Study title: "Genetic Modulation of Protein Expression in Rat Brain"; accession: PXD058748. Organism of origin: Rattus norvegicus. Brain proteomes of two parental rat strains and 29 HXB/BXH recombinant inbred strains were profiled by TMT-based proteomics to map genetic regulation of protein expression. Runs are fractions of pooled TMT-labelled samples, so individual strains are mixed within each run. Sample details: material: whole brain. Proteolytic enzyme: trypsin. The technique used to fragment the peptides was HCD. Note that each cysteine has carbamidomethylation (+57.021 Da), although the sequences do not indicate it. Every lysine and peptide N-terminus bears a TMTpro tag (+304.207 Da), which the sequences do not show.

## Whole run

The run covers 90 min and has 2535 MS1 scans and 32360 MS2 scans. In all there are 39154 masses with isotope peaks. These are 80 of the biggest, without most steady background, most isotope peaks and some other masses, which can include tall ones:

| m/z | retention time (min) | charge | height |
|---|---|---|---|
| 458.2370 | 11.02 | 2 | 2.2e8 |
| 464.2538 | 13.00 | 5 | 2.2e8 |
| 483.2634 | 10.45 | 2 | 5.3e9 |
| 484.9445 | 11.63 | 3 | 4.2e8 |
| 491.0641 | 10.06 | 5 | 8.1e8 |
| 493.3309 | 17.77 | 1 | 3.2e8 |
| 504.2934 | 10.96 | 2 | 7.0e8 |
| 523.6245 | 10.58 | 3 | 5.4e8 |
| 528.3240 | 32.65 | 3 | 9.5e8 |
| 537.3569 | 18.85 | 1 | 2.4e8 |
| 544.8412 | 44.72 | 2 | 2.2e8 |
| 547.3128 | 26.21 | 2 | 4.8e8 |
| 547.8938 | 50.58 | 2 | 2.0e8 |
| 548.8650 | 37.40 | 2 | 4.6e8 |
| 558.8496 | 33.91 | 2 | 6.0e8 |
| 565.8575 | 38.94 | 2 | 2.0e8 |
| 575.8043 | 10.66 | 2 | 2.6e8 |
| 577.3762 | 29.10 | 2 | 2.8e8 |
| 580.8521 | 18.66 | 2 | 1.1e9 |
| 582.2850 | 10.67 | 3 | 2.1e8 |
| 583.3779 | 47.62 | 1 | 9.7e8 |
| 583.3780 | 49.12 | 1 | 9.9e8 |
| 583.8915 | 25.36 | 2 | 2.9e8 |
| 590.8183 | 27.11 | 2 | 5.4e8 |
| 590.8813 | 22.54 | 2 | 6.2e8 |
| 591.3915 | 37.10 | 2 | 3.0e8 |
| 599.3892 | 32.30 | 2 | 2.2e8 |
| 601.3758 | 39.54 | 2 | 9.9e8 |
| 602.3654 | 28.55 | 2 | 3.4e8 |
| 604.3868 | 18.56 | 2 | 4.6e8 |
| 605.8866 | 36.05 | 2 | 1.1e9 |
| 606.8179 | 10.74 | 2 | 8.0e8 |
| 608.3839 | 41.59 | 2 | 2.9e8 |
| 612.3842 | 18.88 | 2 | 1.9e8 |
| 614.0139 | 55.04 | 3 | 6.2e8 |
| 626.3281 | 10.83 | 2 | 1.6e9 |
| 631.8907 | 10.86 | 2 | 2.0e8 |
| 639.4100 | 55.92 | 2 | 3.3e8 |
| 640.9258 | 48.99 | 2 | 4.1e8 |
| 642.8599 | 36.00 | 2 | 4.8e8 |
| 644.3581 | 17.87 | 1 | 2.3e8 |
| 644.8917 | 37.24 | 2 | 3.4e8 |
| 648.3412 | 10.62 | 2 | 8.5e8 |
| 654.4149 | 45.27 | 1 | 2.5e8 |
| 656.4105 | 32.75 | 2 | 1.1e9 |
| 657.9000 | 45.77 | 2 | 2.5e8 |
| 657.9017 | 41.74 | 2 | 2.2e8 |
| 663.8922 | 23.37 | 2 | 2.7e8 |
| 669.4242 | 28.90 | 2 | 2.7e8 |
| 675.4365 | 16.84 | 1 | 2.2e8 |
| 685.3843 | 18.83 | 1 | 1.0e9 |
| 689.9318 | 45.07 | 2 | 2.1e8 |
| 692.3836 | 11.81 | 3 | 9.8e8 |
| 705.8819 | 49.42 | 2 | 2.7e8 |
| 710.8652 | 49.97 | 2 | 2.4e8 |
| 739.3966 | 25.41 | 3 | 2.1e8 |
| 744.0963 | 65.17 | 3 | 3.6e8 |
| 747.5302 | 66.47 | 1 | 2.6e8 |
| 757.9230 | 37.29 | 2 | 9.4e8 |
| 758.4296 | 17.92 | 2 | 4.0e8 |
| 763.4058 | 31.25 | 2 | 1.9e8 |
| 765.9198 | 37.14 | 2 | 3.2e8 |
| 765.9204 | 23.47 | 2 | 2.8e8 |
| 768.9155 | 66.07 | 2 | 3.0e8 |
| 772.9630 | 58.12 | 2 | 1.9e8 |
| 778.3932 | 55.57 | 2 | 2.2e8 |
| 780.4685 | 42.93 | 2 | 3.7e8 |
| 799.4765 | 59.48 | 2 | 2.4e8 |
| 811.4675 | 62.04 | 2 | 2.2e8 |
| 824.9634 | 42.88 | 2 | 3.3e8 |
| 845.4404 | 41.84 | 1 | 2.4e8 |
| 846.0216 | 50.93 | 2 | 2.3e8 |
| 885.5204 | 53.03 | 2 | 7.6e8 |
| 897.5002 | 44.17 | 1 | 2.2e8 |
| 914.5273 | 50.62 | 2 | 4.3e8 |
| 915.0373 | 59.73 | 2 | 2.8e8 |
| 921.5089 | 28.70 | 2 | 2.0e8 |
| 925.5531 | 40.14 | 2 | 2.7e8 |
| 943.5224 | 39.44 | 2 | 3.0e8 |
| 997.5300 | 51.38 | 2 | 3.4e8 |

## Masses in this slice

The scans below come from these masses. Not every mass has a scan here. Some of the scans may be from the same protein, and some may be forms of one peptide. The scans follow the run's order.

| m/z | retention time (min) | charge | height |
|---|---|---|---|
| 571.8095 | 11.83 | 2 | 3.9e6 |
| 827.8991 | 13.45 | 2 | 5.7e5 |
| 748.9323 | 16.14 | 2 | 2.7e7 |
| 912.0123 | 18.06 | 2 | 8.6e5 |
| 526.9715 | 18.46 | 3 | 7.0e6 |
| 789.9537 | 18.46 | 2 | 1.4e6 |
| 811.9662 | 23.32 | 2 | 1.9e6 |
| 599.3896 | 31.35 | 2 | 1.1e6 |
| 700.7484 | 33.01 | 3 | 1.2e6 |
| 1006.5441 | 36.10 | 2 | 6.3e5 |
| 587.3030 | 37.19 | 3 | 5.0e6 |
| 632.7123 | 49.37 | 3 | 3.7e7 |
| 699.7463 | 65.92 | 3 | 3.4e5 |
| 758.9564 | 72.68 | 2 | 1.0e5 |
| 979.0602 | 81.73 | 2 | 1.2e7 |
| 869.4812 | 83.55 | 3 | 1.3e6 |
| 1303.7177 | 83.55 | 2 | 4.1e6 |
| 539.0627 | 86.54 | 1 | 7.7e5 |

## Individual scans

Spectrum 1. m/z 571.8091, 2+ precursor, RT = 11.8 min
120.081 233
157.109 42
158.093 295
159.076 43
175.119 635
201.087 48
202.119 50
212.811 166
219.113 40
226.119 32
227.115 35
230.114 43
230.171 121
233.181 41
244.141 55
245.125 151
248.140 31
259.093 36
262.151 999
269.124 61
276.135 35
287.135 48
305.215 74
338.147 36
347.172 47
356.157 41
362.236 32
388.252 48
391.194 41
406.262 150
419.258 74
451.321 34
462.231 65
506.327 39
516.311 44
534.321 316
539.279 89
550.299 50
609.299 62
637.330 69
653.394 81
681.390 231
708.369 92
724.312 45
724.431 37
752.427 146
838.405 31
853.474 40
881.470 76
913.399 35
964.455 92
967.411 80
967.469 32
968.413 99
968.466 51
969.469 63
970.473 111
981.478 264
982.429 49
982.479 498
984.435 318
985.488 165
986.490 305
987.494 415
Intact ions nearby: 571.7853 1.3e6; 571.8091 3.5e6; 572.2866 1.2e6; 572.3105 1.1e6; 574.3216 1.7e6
Candidate sequences:
1) TQFAESR [secure]
Protein: Dystonin (Dst, A0A8I5ZQD4)
Explained peaks:
* 120.081 = Imm-F
* 157.109 = y1-18
* 158.093 = y1-17
* 175.119 = y1
* 201.087 = AE internal
* 219.113 = FA internal
* 244.141 = y2-18
* 245.125 = y2-17
* 248.140 = QF-28 internal
* 262.151 = y2
* 276.135 = QF internal
* 305.215 = tag ion
* 347.172 = QFA internal
* 391.194 = y3
* 406.262 = b1
* 462.231 = y4
* 506.327 = a2
* 516.311 = b2-18
* 534.321 = b2
* 609.299 = y5
* 653.394 = a3
* 681.390 = b3
* 724.431 = a4
* 752.427 = b4
* 853.474 = a5
* 881.470 = b5

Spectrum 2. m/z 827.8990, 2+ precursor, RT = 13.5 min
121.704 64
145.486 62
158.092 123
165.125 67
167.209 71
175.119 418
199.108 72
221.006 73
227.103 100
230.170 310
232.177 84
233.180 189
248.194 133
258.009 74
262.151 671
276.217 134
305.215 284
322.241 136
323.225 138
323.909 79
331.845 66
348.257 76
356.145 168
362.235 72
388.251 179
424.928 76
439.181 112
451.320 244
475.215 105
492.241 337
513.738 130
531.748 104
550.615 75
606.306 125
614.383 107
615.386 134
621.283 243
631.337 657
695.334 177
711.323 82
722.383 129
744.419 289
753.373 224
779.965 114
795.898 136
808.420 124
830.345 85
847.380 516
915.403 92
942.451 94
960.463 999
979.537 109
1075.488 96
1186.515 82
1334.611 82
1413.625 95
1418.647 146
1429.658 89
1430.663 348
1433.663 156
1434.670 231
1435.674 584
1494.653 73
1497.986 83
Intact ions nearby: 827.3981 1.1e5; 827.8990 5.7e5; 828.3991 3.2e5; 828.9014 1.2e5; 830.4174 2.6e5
Candidate sequences:
1) M[Oxidation]QDIPEETESR [secure]
Protein: Rho guanine nucleotide exchange factor 2 (Arhgef2, Q5FVC2)
Explained peaks:
* 158.092 = y1-17
* 175.119 = y1
* 262.151 = y2
* 305.215 = tag ion
* 356.145 = PEE internal
* 475.215 = y4-17
* 492.241 = y4
* 621.283 = y5
* 631.337 = b3-64
* 695.334 = b3
* 744.419 = b4-64
* 795.898 = precursor-64(2+)
* 808.420 = b4
* 847.380 = y7
* 942.451 = y8-18
* 960.463 = y8
* 1075.488 = y9
* 1186.515 = y10-17

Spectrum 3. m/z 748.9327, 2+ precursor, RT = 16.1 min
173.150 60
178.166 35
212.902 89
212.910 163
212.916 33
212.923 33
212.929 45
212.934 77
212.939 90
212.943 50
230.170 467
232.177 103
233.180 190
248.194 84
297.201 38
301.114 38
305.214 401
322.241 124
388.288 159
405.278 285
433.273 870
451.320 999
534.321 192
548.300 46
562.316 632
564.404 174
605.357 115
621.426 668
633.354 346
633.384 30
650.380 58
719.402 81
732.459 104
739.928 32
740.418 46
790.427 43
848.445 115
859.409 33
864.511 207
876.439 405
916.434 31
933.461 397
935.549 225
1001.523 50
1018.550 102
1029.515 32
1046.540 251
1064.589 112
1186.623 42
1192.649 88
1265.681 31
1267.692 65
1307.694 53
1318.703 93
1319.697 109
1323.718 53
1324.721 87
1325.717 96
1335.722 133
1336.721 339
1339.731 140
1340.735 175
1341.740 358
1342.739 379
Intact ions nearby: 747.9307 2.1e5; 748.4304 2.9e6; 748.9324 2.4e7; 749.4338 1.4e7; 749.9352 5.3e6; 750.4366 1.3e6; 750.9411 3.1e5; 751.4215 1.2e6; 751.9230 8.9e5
Candidate sequences:
1) QEANEGLK [secure]
Protein: WD repeat-containing protein 7 (Wdr7, Q9ERH3)
Explained peaks:
* 301.114 = NEG internal
* 305.214 = tag ion
* 405.278 = a1
* 433.273 = b1
* 451.320 = y1
* 534.321 = a2
* 562.316 = b2
* 564.404 = y2
* 605.357 = a3
* 621.426 = y3
* 633.354 = b3
* 732.459 = y4-18
* 739.928 = precursor-18(2+)
* 740.418 = precursor-17(2+)
* 848.445 = a5
* 859.409 = b5-17
* 864.511 = y5
* 876.439 = b5
* 916.434 = b6-17
* 933.461 = b6
* 935.549 = y6
* 1018.550 = a7
* 1029.515 = b7-17
* 1046.540 = b7
* 1064.589 = y7

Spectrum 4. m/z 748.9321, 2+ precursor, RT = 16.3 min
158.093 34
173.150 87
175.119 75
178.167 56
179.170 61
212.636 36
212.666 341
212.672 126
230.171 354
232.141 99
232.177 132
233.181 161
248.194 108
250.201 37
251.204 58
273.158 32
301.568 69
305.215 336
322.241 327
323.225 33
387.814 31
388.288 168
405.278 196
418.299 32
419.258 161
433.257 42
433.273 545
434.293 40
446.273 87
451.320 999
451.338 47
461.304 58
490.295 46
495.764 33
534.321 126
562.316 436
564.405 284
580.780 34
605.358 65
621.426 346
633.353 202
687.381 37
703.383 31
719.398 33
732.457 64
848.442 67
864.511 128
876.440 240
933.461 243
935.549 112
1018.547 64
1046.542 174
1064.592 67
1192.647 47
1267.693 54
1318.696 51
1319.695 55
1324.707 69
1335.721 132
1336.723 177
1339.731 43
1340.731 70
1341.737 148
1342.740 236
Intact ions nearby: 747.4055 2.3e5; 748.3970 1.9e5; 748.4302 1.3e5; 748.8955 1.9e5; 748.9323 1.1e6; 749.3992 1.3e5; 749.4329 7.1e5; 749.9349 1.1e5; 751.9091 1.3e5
The same precursor as scan 3 and at about the same time. Shared peaks include that scan's b6, b7, y1, y2, y3, y5, y6 and y7.
Candidate sequences:
1) QEANEGLK [secure]
Protein: WD repeat-containing protein 7 (Wdr7, Q9ERH3)
Explained peaks:
* 305.215 = tag ion
* 405.278 = a1
* 433.273 = b1
* 434.293 = y1-17
* 451.320 = y1
* 534.321 = a2
* 562.316 = b2
* 564.405 = y2
* 605.358 = a3
* 621.426 = y3
* 633.353 = b3
* 732.457 = y4-18
* 848.442 = a5
* 864.511 = y5
* 876.440 = b5
* 933.461 = b6
* 935.549 = y6
* 1018.547 = a7
* 1046.542 = b7
* 1064.592 = y7

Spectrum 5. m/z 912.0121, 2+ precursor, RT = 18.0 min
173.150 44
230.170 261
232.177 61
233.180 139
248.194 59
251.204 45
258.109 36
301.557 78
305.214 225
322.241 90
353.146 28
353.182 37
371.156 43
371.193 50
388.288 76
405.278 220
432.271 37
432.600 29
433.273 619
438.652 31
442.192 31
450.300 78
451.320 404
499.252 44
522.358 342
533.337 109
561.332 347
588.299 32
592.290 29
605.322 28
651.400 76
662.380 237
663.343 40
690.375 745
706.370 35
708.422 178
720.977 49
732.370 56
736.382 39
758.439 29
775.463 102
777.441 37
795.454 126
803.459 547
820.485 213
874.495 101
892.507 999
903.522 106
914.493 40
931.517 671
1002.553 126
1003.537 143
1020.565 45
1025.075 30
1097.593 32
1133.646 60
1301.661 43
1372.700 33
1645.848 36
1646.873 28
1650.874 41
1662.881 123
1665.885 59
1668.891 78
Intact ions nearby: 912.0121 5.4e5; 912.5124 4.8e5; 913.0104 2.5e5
Candidate sequences:
1) QQELQPSGEAK [secure]
Protein: Dystonin (Dst, A0A8I5ZQD4)
Explained peaks:
* 258.109 = QE internal
* 305.214 = tag ion
* 353.182 = QEL-18 internal
* 371.156 = PSGE internal
* 371.193 = QEL internal
* 405.278 = a1
* 433.273 = b1
* 442.192 = PSGEA internal
* 451.320 = y1
* 499.252 = QELQ internal
* 522.358 = y2
* 533.337 = a2
* 561.332 = b2
* 651.400 = y3
* 662.380 = a3
* 690.375 = b3
* 708.422 = y4
* 775.463 = a4
* 777.441 = y5-18
* 795.454 = y5
* 803.459 = b4
* 874.495 = y6-18
* 892.507 = y6
* 903.522 = a5
* 914.493 = b5-17
* 931.517 = b5
* 1002.553 = y7-18
* 1003.537 = y7-17
* 1020.565 = y7
* 1097.593 = b7-18
* 1133.646 = y8
* 1301.661 = b9
* 1372.700 = b10

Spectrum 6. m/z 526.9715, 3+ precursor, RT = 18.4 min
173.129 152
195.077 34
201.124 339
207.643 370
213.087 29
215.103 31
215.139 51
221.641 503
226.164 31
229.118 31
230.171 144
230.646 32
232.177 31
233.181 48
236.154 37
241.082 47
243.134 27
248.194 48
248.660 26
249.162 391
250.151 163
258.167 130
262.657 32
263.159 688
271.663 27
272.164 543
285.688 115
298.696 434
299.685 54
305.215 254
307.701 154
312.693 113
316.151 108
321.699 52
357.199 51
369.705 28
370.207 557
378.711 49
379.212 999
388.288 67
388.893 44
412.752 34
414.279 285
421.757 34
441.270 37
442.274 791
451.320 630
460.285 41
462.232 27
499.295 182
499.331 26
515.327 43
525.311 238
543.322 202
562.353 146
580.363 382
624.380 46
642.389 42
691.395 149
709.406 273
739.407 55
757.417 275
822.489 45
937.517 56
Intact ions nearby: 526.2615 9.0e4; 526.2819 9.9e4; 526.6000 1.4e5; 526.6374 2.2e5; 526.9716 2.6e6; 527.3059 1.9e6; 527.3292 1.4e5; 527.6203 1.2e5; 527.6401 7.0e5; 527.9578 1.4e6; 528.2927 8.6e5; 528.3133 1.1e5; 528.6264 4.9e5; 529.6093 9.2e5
Candidate sequences:
1) HTVDIEEK [secure]
Protein: Septin-5 (Septin5, Q9JJM9)
Explained peaks:
* 173.129 = TV-28 internal
* 201.124 = TV internal
* 215.103 = VD internal
* 215.139 = IE-28 internal
* 221.641 = b1(2+)
* 226.164 = y1(2+)
* 229.118 = DI internal
* 243.134 = IE internal
* 263.159 = b2-18(2+)
* 272.164 = b2(2+)
* 305.215 = tag ion
* 312.693 = b3-18(2+)
* 316.151 = TVD internal
* 321.699 = b3(2+)
* 370.207 = b4-18(2+)
* 379.212 = b4(2+)
* 414.279 = a1
* 442.274 = b1
* 451.320 = y1
* 515.327 = a2
* 525.311 = b2-18
* 543.322 = b2
* 562.353 = y2-18
* 580.363 = y2
* 624.380 = b3-18
* 642.389 = b3
* 691.395 = y3-18
* 709.406 = y3
* 739.407 = b4-18
* 757.417 = b4
* 822.489 = y4
* 937.517 = y5

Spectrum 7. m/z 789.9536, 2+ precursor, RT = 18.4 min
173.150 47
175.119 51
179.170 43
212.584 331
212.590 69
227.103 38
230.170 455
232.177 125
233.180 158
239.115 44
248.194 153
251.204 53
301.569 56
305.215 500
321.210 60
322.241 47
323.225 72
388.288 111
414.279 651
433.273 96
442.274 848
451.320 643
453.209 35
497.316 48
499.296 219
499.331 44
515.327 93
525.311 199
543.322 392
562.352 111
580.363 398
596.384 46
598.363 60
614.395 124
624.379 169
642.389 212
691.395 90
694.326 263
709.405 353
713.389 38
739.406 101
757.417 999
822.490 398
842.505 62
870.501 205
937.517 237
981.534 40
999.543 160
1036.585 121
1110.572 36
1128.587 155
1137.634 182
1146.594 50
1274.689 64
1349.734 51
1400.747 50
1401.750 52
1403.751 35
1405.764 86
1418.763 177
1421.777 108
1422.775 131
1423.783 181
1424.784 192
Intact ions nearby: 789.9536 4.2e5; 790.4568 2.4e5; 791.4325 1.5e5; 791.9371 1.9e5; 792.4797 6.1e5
Same neutral mass as scan 6, in a different charge state and at about the same time. The peaks in common include scan 6's b2, b3, b4, y1, y2, y3, y4 and y5.
Candidate sequences:
1) HTVDIEEK [secure]
Protein: Septin-5 (Septin5, Q9JJM9)
Explained peaks:
* 305.215 = tag ion
* 414.279 = a1
* 442.274 = b1
* 451.320 = y1
* 515.327 = a2
* 525.311 = b2-18
* 543.322 = b2
* 562.352 = y2-18
* 580.363 = y2
* 614.395 = a3
* 624.379 = b3-18
* 642.389 = b3
* 691.395 = y3-18
* 709.405 = y3
* 739.406 = b4-18
* 757.417 = b4
* 822.490 = y4
* 842.505 = a5
* 870.501 = b5
* 937.517 = y5
* 981.534 = b6-18
* 999.543 = b6
* 1036.585 = y6
* 1110.572 = b7-18
* 1128.587 = b7
* 1137.634 = y7

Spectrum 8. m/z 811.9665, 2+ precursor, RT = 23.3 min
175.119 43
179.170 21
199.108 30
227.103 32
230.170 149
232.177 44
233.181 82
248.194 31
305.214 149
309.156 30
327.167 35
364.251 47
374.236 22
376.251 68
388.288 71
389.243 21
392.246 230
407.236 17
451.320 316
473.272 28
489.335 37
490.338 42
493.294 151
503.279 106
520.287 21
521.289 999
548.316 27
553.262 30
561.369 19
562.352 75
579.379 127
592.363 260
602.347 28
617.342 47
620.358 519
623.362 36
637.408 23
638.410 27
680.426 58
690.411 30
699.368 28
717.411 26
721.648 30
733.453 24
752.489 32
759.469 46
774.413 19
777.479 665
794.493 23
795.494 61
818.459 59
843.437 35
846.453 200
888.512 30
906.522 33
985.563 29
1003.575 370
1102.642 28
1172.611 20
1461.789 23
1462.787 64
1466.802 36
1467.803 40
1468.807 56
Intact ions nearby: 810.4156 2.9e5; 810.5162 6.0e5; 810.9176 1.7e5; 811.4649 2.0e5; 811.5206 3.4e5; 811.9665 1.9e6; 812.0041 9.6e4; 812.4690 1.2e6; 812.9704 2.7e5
Candidate sequences:
1) SEVPEPTQK [secure]
Protein: non-specific serine/threonine protein kinase (Map4k4, A0A0G2K7W4)
Explained peaks:
* 199.108 = PT internal
* 227.103 = PE internal
* 305.214 = tag ion
* 309.156 = PTQ-18 internal
* 327.167 = PTQ internal
* 364.251 = a1
* 389.243 = y4(2+)
* 392.246 = b1
* 451.320 = y1
* 493.294 = a2
* 503.279 = b2-18
* 521.289 = b2
* 553.262 = PEPTQ internal
* 561.369 = y2-18
* 562.352 = y2-17
* 579.379 = y2
* 592.363 = a3
* 602.347 = b3-18
* 620.358 = b3
* 680.426 = y3
* 717.411 = b4
* 759.469 = y4-18
* 777.479 = y4
* 818.459 = a5
* 846.453 = b5
* 888.512 = y5-18
* 906.522 = y5
* 985.563 = y6-18
* 1003.575 = y6
* 1102.642 = y7
* 1172.611 = b8

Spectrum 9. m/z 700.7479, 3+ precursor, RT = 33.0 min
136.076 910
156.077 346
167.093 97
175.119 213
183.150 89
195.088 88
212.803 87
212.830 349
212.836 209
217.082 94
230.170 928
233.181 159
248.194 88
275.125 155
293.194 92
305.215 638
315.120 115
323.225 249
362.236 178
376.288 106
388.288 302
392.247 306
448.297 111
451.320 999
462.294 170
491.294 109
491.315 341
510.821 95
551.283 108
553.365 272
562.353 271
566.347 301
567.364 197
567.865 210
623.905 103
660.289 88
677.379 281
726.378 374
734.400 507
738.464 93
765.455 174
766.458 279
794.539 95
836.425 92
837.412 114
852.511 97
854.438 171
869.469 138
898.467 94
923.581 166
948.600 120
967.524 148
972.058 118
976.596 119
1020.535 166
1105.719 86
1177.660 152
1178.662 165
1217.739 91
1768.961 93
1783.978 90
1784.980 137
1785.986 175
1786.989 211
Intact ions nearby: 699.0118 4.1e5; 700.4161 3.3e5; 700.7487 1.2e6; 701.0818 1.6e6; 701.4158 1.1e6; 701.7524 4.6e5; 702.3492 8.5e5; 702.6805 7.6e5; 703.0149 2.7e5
Candidate sequences:
1) GKEPLLQCDK [secure]
Protein: Voltage-dependent calcium channel subunit alpha-2/delta-3 (Cacna2d3, Q8CFG5)
Explained peaks:
* 305.215 = tag ion
* 362.236 = b1
* 451.320 = y1
* 462.294 = b3(2+)
* 510.821 = b4(2+)
* 566.347 = y2
* 567.364 = b5(2+)
* 567.865 = b5(2+)+i
* 623.905 = b6(2+)
* 726.378 = y3
* 794.539 = b2
* 836.425 = y4-18
* 837.412 = y4-17
* 854.438 = y4
* 923.581 = b3
* 967.524 = y5
* 1177.660 = y7
* 1178.662 = y7+i

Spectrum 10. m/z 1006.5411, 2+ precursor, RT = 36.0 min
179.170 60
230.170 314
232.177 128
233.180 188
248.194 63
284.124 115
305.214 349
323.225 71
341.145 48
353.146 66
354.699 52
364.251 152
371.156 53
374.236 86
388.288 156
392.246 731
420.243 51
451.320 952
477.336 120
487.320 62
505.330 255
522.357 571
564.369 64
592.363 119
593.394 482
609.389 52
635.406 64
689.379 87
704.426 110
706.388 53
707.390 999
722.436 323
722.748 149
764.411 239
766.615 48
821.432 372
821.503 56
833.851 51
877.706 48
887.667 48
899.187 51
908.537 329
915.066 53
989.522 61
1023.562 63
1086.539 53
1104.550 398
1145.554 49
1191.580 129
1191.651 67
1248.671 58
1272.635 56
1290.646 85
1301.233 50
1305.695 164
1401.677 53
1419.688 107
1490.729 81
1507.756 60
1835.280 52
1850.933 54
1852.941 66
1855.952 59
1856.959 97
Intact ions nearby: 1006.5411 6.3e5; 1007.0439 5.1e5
Candidate sequences:
1) SLSDGGPADSVEAAK [secure]
Protein: Nucleosome assembly protein 1-like 4 (Nap1l4, Q5U2Z3)
Explained peaks:
* 284.124 = PAD internal
* 305.214 = tag ion
* 341.145 = GPAD internal
* 364.251 = a1
* 371.156 = PADS internal
* 392.246 = b1
* 451.320 = y1
* 477.336 = a2
* 487.320 = b2-18
* 505.330 = b2
* 522.357 = y2
* 564.369 = a3
* 592.363 = b3
* 593.394 = y3
* 689.379 = b4-18
* 704.426 = y4-18
* 707.390 = b4
* 722.436 = y4
* 764.411 = b5
* 821.432 = b6
* 821.503 = y5
* 908.537 = y6
* 989.522 = b8
* 1023.562 = y7
* 1086.539 = b9-18
* 1104.550 = b9
* 1191.580 = b10
* 1191.651 = y9
* 1248.671 = y10
* 1272.635 = b11-18
* 1290.646 = b11
* 1305.695 = y11
* 1401.677 = b12-18
* 1419.688 = b12
* 1490.729 = b13
* 1507.756 = y13

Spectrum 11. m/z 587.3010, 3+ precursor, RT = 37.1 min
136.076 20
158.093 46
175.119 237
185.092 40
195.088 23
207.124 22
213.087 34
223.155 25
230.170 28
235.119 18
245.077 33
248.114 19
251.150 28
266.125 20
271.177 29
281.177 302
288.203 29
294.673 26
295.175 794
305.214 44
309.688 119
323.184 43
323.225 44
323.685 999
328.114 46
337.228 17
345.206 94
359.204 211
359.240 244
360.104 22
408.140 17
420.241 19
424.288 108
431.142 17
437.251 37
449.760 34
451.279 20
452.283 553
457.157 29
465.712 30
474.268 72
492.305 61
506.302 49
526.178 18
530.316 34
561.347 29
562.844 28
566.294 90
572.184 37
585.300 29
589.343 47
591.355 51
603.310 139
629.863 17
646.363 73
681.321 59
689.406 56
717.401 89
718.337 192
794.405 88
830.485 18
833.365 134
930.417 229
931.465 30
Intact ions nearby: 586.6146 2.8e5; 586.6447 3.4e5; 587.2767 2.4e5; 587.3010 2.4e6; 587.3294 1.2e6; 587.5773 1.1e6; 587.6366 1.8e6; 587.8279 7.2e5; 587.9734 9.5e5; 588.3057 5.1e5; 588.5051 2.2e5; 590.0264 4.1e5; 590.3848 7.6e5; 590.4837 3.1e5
Candidate sequences:
1) FHGALPDDEDALR [secure]
Protein: Dystonin (Dst, A0A8I5ZQD4)
Explained peaks:
* 158.093 = y1-17
* 175.119 = y1
* 185.092 = PD-28 internal
* 195.088 = HG internal
* 213.087 = PD internal
* 245.077 = DE internal
* 266.125 = HGA internal
* 271.177 = y2-17
* 288.203 = y2
* 295.175 = b2(2+)
* 305.214 = tag ion
* 323.685 = b3(2+)
* 328.114 = PDD internal
* 359.204 = b4(2+)
* 359.240 = y3
* 360.104 = DDE internal
* 424.288 = a1
* 431.142 = DEDA internal
* 452.283 = b1
* 457.157 = PDDE internal
* 465.712 = y8(2+)
* 474.268 = y4
* 561.347 = a2
* 572.184 = PDDED internal
* 585.300 = y5-18
* 589.343 = b2
* 603.310 = y5
* 646.363 = b3
* 689.406 = a4
* 717.401 = b4
* 718.337 = y6
* 830.485 = b5
* 833.365 = y7
* 930.417 = y8

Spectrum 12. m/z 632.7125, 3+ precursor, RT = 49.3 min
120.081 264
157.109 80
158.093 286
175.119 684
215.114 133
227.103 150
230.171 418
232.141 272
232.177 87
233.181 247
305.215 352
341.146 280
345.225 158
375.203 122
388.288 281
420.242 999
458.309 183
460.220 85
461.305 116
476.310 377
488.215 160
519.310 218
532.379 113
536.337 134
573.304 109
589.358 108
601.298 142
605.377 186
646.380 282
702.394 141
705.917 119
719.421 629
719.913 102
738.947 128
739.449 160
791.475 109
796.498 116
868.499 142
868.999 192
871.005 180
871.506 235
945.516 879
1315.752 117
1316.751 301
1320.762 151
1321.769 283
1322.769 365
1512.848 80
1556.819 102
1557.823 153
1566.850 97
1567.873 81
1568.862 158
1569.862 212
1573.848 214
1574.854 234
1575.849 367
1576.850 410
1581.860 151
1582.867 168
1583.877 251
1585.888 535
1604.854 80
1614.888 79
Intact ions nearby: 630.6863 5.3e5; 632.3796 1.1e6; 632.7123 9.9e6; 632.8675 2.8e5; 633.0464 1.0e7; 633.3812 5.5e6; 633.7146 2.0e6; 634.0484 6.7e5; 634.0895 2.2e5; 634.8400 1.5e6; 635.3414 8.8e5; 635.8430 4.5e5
Candidate sequences:
1) DVKPENFLIGR [secure]
Protein: Casein kinase I isoform gamma-1 (Csnk1g1, Q62761) (or a close relative)
Explained peaks:
* 120.081 = Imm-F
* 157.109 = y1-18
* 158.093 = y1-17
* 175.119 = y1
* 215.114 = y2-17
* 227.103 = PE internal
* 232.141 = y2
* 305.215 = tag ion
* 341.146 = PEN internal
* 345.225 = y3
* 375.203 = NFL internal
* 420.242 = b1
* 458.309 = y4
* 476.310 = b3(2+)
* 488.215 = PENF internal
* 519.310 = b2
* 532.379 = VK internal
* 589.358 = b5(2+)
* 601.298 = PENFL internal
* 605.377 = y5
* 646.380 = b6(2+)
* 702.394 = y6-17
* 719.421 = y6
* 719.913 = b7(2+)
* 738.947 = y10(2+)
* 739.449 = y10(2+)+i
* 945.516 = y8

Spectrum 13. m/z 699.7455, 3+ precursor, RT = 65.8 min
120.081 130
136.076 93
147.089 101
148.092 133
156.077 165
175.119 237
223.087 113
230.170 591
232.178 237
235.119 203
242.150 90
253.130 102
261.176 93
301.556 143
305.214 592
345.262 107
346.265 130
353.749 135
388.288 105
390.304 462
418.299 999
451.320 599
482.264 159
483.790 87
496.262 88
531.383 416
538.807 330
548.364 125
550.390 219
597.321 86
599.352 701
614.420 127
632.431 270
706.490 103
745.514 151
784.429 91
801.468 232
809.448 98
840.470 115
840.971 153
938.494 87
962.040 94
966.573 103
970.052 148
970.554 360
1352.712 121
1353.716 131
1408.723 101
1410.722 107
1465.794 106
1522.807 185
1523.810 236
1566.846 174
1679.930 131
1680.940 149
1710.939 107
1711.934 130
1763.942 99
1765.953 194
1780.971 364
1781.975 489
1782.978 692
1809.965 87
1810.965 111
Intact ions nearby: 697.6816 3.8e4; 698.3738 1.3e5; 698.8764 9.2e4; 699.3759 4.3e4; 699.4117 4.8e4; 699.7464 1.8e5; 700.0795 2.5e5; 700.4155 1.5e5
Candidate sequences:
1) IITLQEEMERVK [secure]
Protein: Protein RUFY3 (Rufy3, Q5FVJ0)
Explained peaks:
* 305.214 = tag ion
* 353.749 = y3(2+)
* 390.304 = a1
* 418.299 = b1
* 451.320 = y1
* 483.790 = y5(2+)
* 531.383 = b2
* 550.390 = y2
* 614.420 = b3-18
* 632.431 = b3
* 706.490 = y3
* 745.514 = b4
* 840.470 = y11(2+)
* 840.971 = y11(2+)+i
* 966.573 = y5
* 1352.712 = y8
* 1353.716 = y8+i
* 1465.794 = y9
* 1566.846 = y10
* 1679.930 = y11
* 1680.940 = y11+i

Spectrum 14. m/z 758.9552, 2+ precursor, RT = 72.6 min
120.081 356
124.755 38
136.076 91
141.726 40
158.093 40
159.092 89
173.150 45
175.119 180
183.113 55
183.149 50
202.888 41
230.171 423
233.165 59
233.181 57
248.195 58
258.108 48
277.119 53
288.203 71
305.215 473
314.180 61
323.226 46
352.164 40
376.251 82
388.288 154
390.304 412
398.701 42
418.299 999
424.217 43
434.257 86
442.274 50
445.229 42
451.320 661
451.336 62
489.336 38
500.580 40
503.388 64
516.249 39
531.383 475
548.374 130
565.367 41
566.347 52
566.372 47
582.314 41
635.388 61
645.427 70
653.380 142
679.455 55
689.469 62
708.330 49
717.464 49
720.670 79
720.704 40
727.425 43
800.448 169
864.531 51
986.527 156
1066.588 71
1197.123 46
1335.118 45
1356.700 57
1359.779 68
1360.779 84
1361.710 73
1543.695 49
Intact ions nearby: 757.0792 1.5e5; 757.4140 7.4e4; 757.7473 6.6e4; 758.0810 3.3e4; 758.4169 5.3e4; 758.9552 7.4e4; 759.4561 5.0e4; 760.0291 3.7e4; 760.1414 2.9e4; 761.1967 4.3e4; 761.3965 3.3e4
Candidate sequences:
1) LIWFSDK [probable]
Protein: Probable E3 ubiquitin-protein ligase HERC4 (Herc4, Q5PQN1)
Explained peaks:
* 120.081 = Imm-F
* 159.092 = Imm-W
* 305.215 = tag ion
* 390.304 = a1
* 418.299 = b1
* 451.320 = y1
* 503.388 = a2
* 531.383 = b2
* 566.347 = y2
* 653.380 = y3
* 689.469 = a3
* 717.464 = b3
* 800.448 = y4
* 864.531 = b4
* 986.527 = y5
* 1066.588 = b6

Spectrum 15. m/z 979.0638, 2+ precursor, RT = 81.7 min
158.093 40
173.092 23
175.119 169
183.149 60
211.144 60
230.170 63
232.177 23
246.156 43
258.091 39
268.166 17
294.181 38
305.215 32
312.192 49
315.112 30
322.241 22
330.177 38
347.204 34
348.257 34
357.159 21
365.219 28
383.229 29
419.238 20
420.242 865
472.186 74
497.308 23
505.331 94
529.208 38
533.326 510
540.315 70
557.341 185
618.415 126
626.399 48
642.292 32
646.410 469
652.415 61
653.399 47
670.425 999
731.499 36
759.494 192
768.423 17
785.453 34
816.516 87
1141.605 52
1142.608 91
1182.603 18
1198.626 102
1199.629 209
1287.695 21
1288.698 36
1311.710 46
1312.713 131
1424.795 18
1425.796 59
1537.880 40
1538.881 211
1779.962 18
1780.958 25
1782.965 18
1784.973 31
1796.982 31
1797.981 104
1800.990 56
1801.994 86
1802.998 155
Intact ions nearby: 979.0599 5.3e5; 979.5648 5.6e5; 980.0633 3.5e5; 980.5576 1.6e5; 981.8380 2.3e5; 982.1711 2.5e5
Candidate sequences:
1) DLLLGPCVDLPLTAR [secure]
Protein: Rho guanine nucleotide exchange factor 2 (Arhgef2, Q5FVC2)
Explained peaks:
* 158.093 = y1-17
* 173.092 = TA internal
* 175.119 = y1
* 183.149 = LP-28 internal
* 211.144 = LP internal
* 246.156 = y2
* 258.091 = PC internal
* 268.166 = LGP internal
* 294.181 = PLT-18 internal
* 305.215 = tag ion
* 312.192 = PLT internal
* 315.112 = GPC internal
* 330.177 = y3-17
* 347.204 = y3
* 357.159 = PCV internal
* 383.229 = PLTA internal
* 420.242 = b1
* 472.186 = PCVD internal
* 505.331 = a2
* 533.326 = b2
* 540.315 = y5-17
* 557.341 = y5
* 618.415 = a3
* 646.410 = b3
* 652.415 = y6-18
* 653.399 = y6-17
* 670.425 = y6
* 731.499 = a4
* 759.494 = b4
* 768.423 = y7-17
* 785.453 = y7
* 816.516 = b5
* 1141.605 = y10
* 1198.626 = y11
* 1287.695 = b9
* 1311.710 = y12
* 1424.795 = y13
* 1537.880 = y14

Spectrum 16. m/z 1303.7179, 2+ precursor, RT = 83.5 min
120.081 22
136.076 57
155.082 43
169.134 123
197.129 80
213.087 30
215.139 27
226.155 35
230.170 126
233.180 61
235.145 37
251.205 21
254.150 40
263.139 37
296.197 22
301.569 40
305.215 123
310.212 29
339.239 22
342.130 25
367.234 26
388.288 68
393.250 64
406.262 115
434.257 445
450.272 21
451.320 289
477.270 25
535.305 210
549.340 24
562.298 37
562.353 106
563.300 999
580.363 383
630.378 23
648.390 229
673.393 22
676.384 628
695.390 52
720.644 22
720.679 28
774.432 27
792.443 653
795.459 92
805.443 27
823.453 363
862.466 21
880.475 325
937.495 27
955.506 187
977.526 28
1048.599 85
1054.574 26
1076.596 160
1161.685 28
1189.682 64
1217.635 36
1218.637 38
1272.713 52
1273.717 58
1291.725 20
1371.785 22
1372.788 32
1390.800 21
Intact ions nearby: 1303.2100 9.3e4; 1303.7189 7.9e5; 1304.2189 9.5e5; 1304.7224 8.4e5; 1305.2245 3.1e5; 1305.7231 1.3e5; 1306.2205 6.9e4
Candidate sequences:
1) EEIFGPVLTVYVYPDEK [secure]
Protein: Delta-1-pyrroline-5-carboxylate dehydrogenase, mitochondrial (Aldh4a1, P0C2X9)
Explained peaks:
* 120.081 = Imm-F
* 136.076 = Imm-Y
* 155.082 = GP internal
* 169.134 = PV-28 internal
* 197.129 = PV internal
* 213.087 = PD internal
* 215.139 = LT internal
* 235.145 = VY-28 internal
* 254.150 = GPV internal
* 263.139 = VY internal
* 305.215 = tag ion
* 310.212 = PVL internal
* 342.130 = PDE internal
* 367.234 = GPVL internal
* 406.262 = a1
* 434.257 = b1
* 451.320 = y1
* 477.270 = LTVY internal
* 535.305 = a2
* 562.353 = y2-18
* 563.300 = b2
* 580.363 = y2
* 648.390 = a3
* 673.393 = PVLTVY internal
* 676.384 = b3
* 695.390 = y3
* 774.432 = y4-18
* 792.443 = y4
* 795.459 = a4
* 805.443 = b4-18
* 823.453 = b4
* 862.466 = b5-18
* 880.475 = b5
* 937.495 = y5-18
* 955.506 = y5
* 977.526 = b6
* 1048.599 = a7
* 1054.574 = y6
* 1076.596 = b7
* 1161.685 = a8
* 1189.682 = b8
* 1217.635 = y7
* 1218.637 = y7+i
* 1272.713 = b9-18
* 1273.717 = b9-18+i
* 1371.785 = b10-18
* 1372.788 = b10-18+i

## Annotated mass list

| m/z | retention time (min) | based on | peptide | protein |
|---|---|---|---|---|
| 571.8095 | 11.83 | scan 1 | TQFAESR | Dst |
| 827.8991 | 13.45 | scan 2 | M[Oxidation]QDIPEETESR | Arhgef2 |
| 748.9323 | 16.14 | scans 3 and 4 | QEANEGLK | Wdr7 |
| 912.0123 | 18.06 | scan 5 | QQELQPSGEAK | Dst |
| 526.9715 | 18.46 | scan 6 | HTVDIEEK | Septin5 |
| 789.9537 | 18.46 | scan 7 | HTVDIEEK | Septin5 |
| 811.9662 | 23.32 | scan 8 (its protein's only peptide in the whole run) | SEVPEPTQK | Map4k4 (rests on one peptide) |
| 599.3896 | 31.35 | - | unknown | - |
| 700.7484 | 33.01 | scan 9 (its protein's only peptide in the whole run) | GKEPLLQCDK | Cacna2d3 (rests on one peptide) |
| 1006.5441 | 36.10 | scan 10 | SLSDGGPADSVEAAK | Nap1l4 |
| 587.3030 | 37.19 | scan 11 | FHGALPDDEDALR | Dst |
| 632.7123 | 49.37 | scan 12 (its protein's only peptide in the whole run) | DVKPENFLIGR | Csnk1g1 (or a close relative) (rests on one peptide) |
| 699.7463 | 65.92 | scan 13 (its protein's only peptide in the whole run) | IITLQEEMERVK | Rufy3 (rests on one peptide) |
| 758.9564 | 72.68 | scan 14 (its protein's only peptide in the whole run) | LIWFSDK | Herc4 (rests on one peptide) |
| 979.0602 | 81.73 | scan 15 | DLLLGPCVDLPLTAR | Arhgef2 |
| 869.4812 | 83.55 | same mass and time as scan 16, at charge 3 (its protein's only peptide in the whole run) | EEIFGPVLTVYVYPDEK | Aldh4a1 (rests on one peptide) |
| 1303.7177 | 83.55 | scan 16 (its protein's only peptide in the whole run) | EEIFGPVLTVYVYPDEK | Aldh4a1 (rests on one peptide) |
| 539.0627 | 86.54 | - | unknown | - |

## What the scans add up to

- Scans 1, 5 and 11: 3 peptides of Dystonin (Dst, A0A8I5ZQD4). These scans cover residues 1712-1722, 7040-7052 and 7611-7617 of its 7701 residues.
- Scans 2 and 15: 2 peptides of Rho guanine nucleotide exchange factor 2 (Arhgef2, Q5FVC2). These scans cover residues 668-682 and 966-976 of its 985 residues.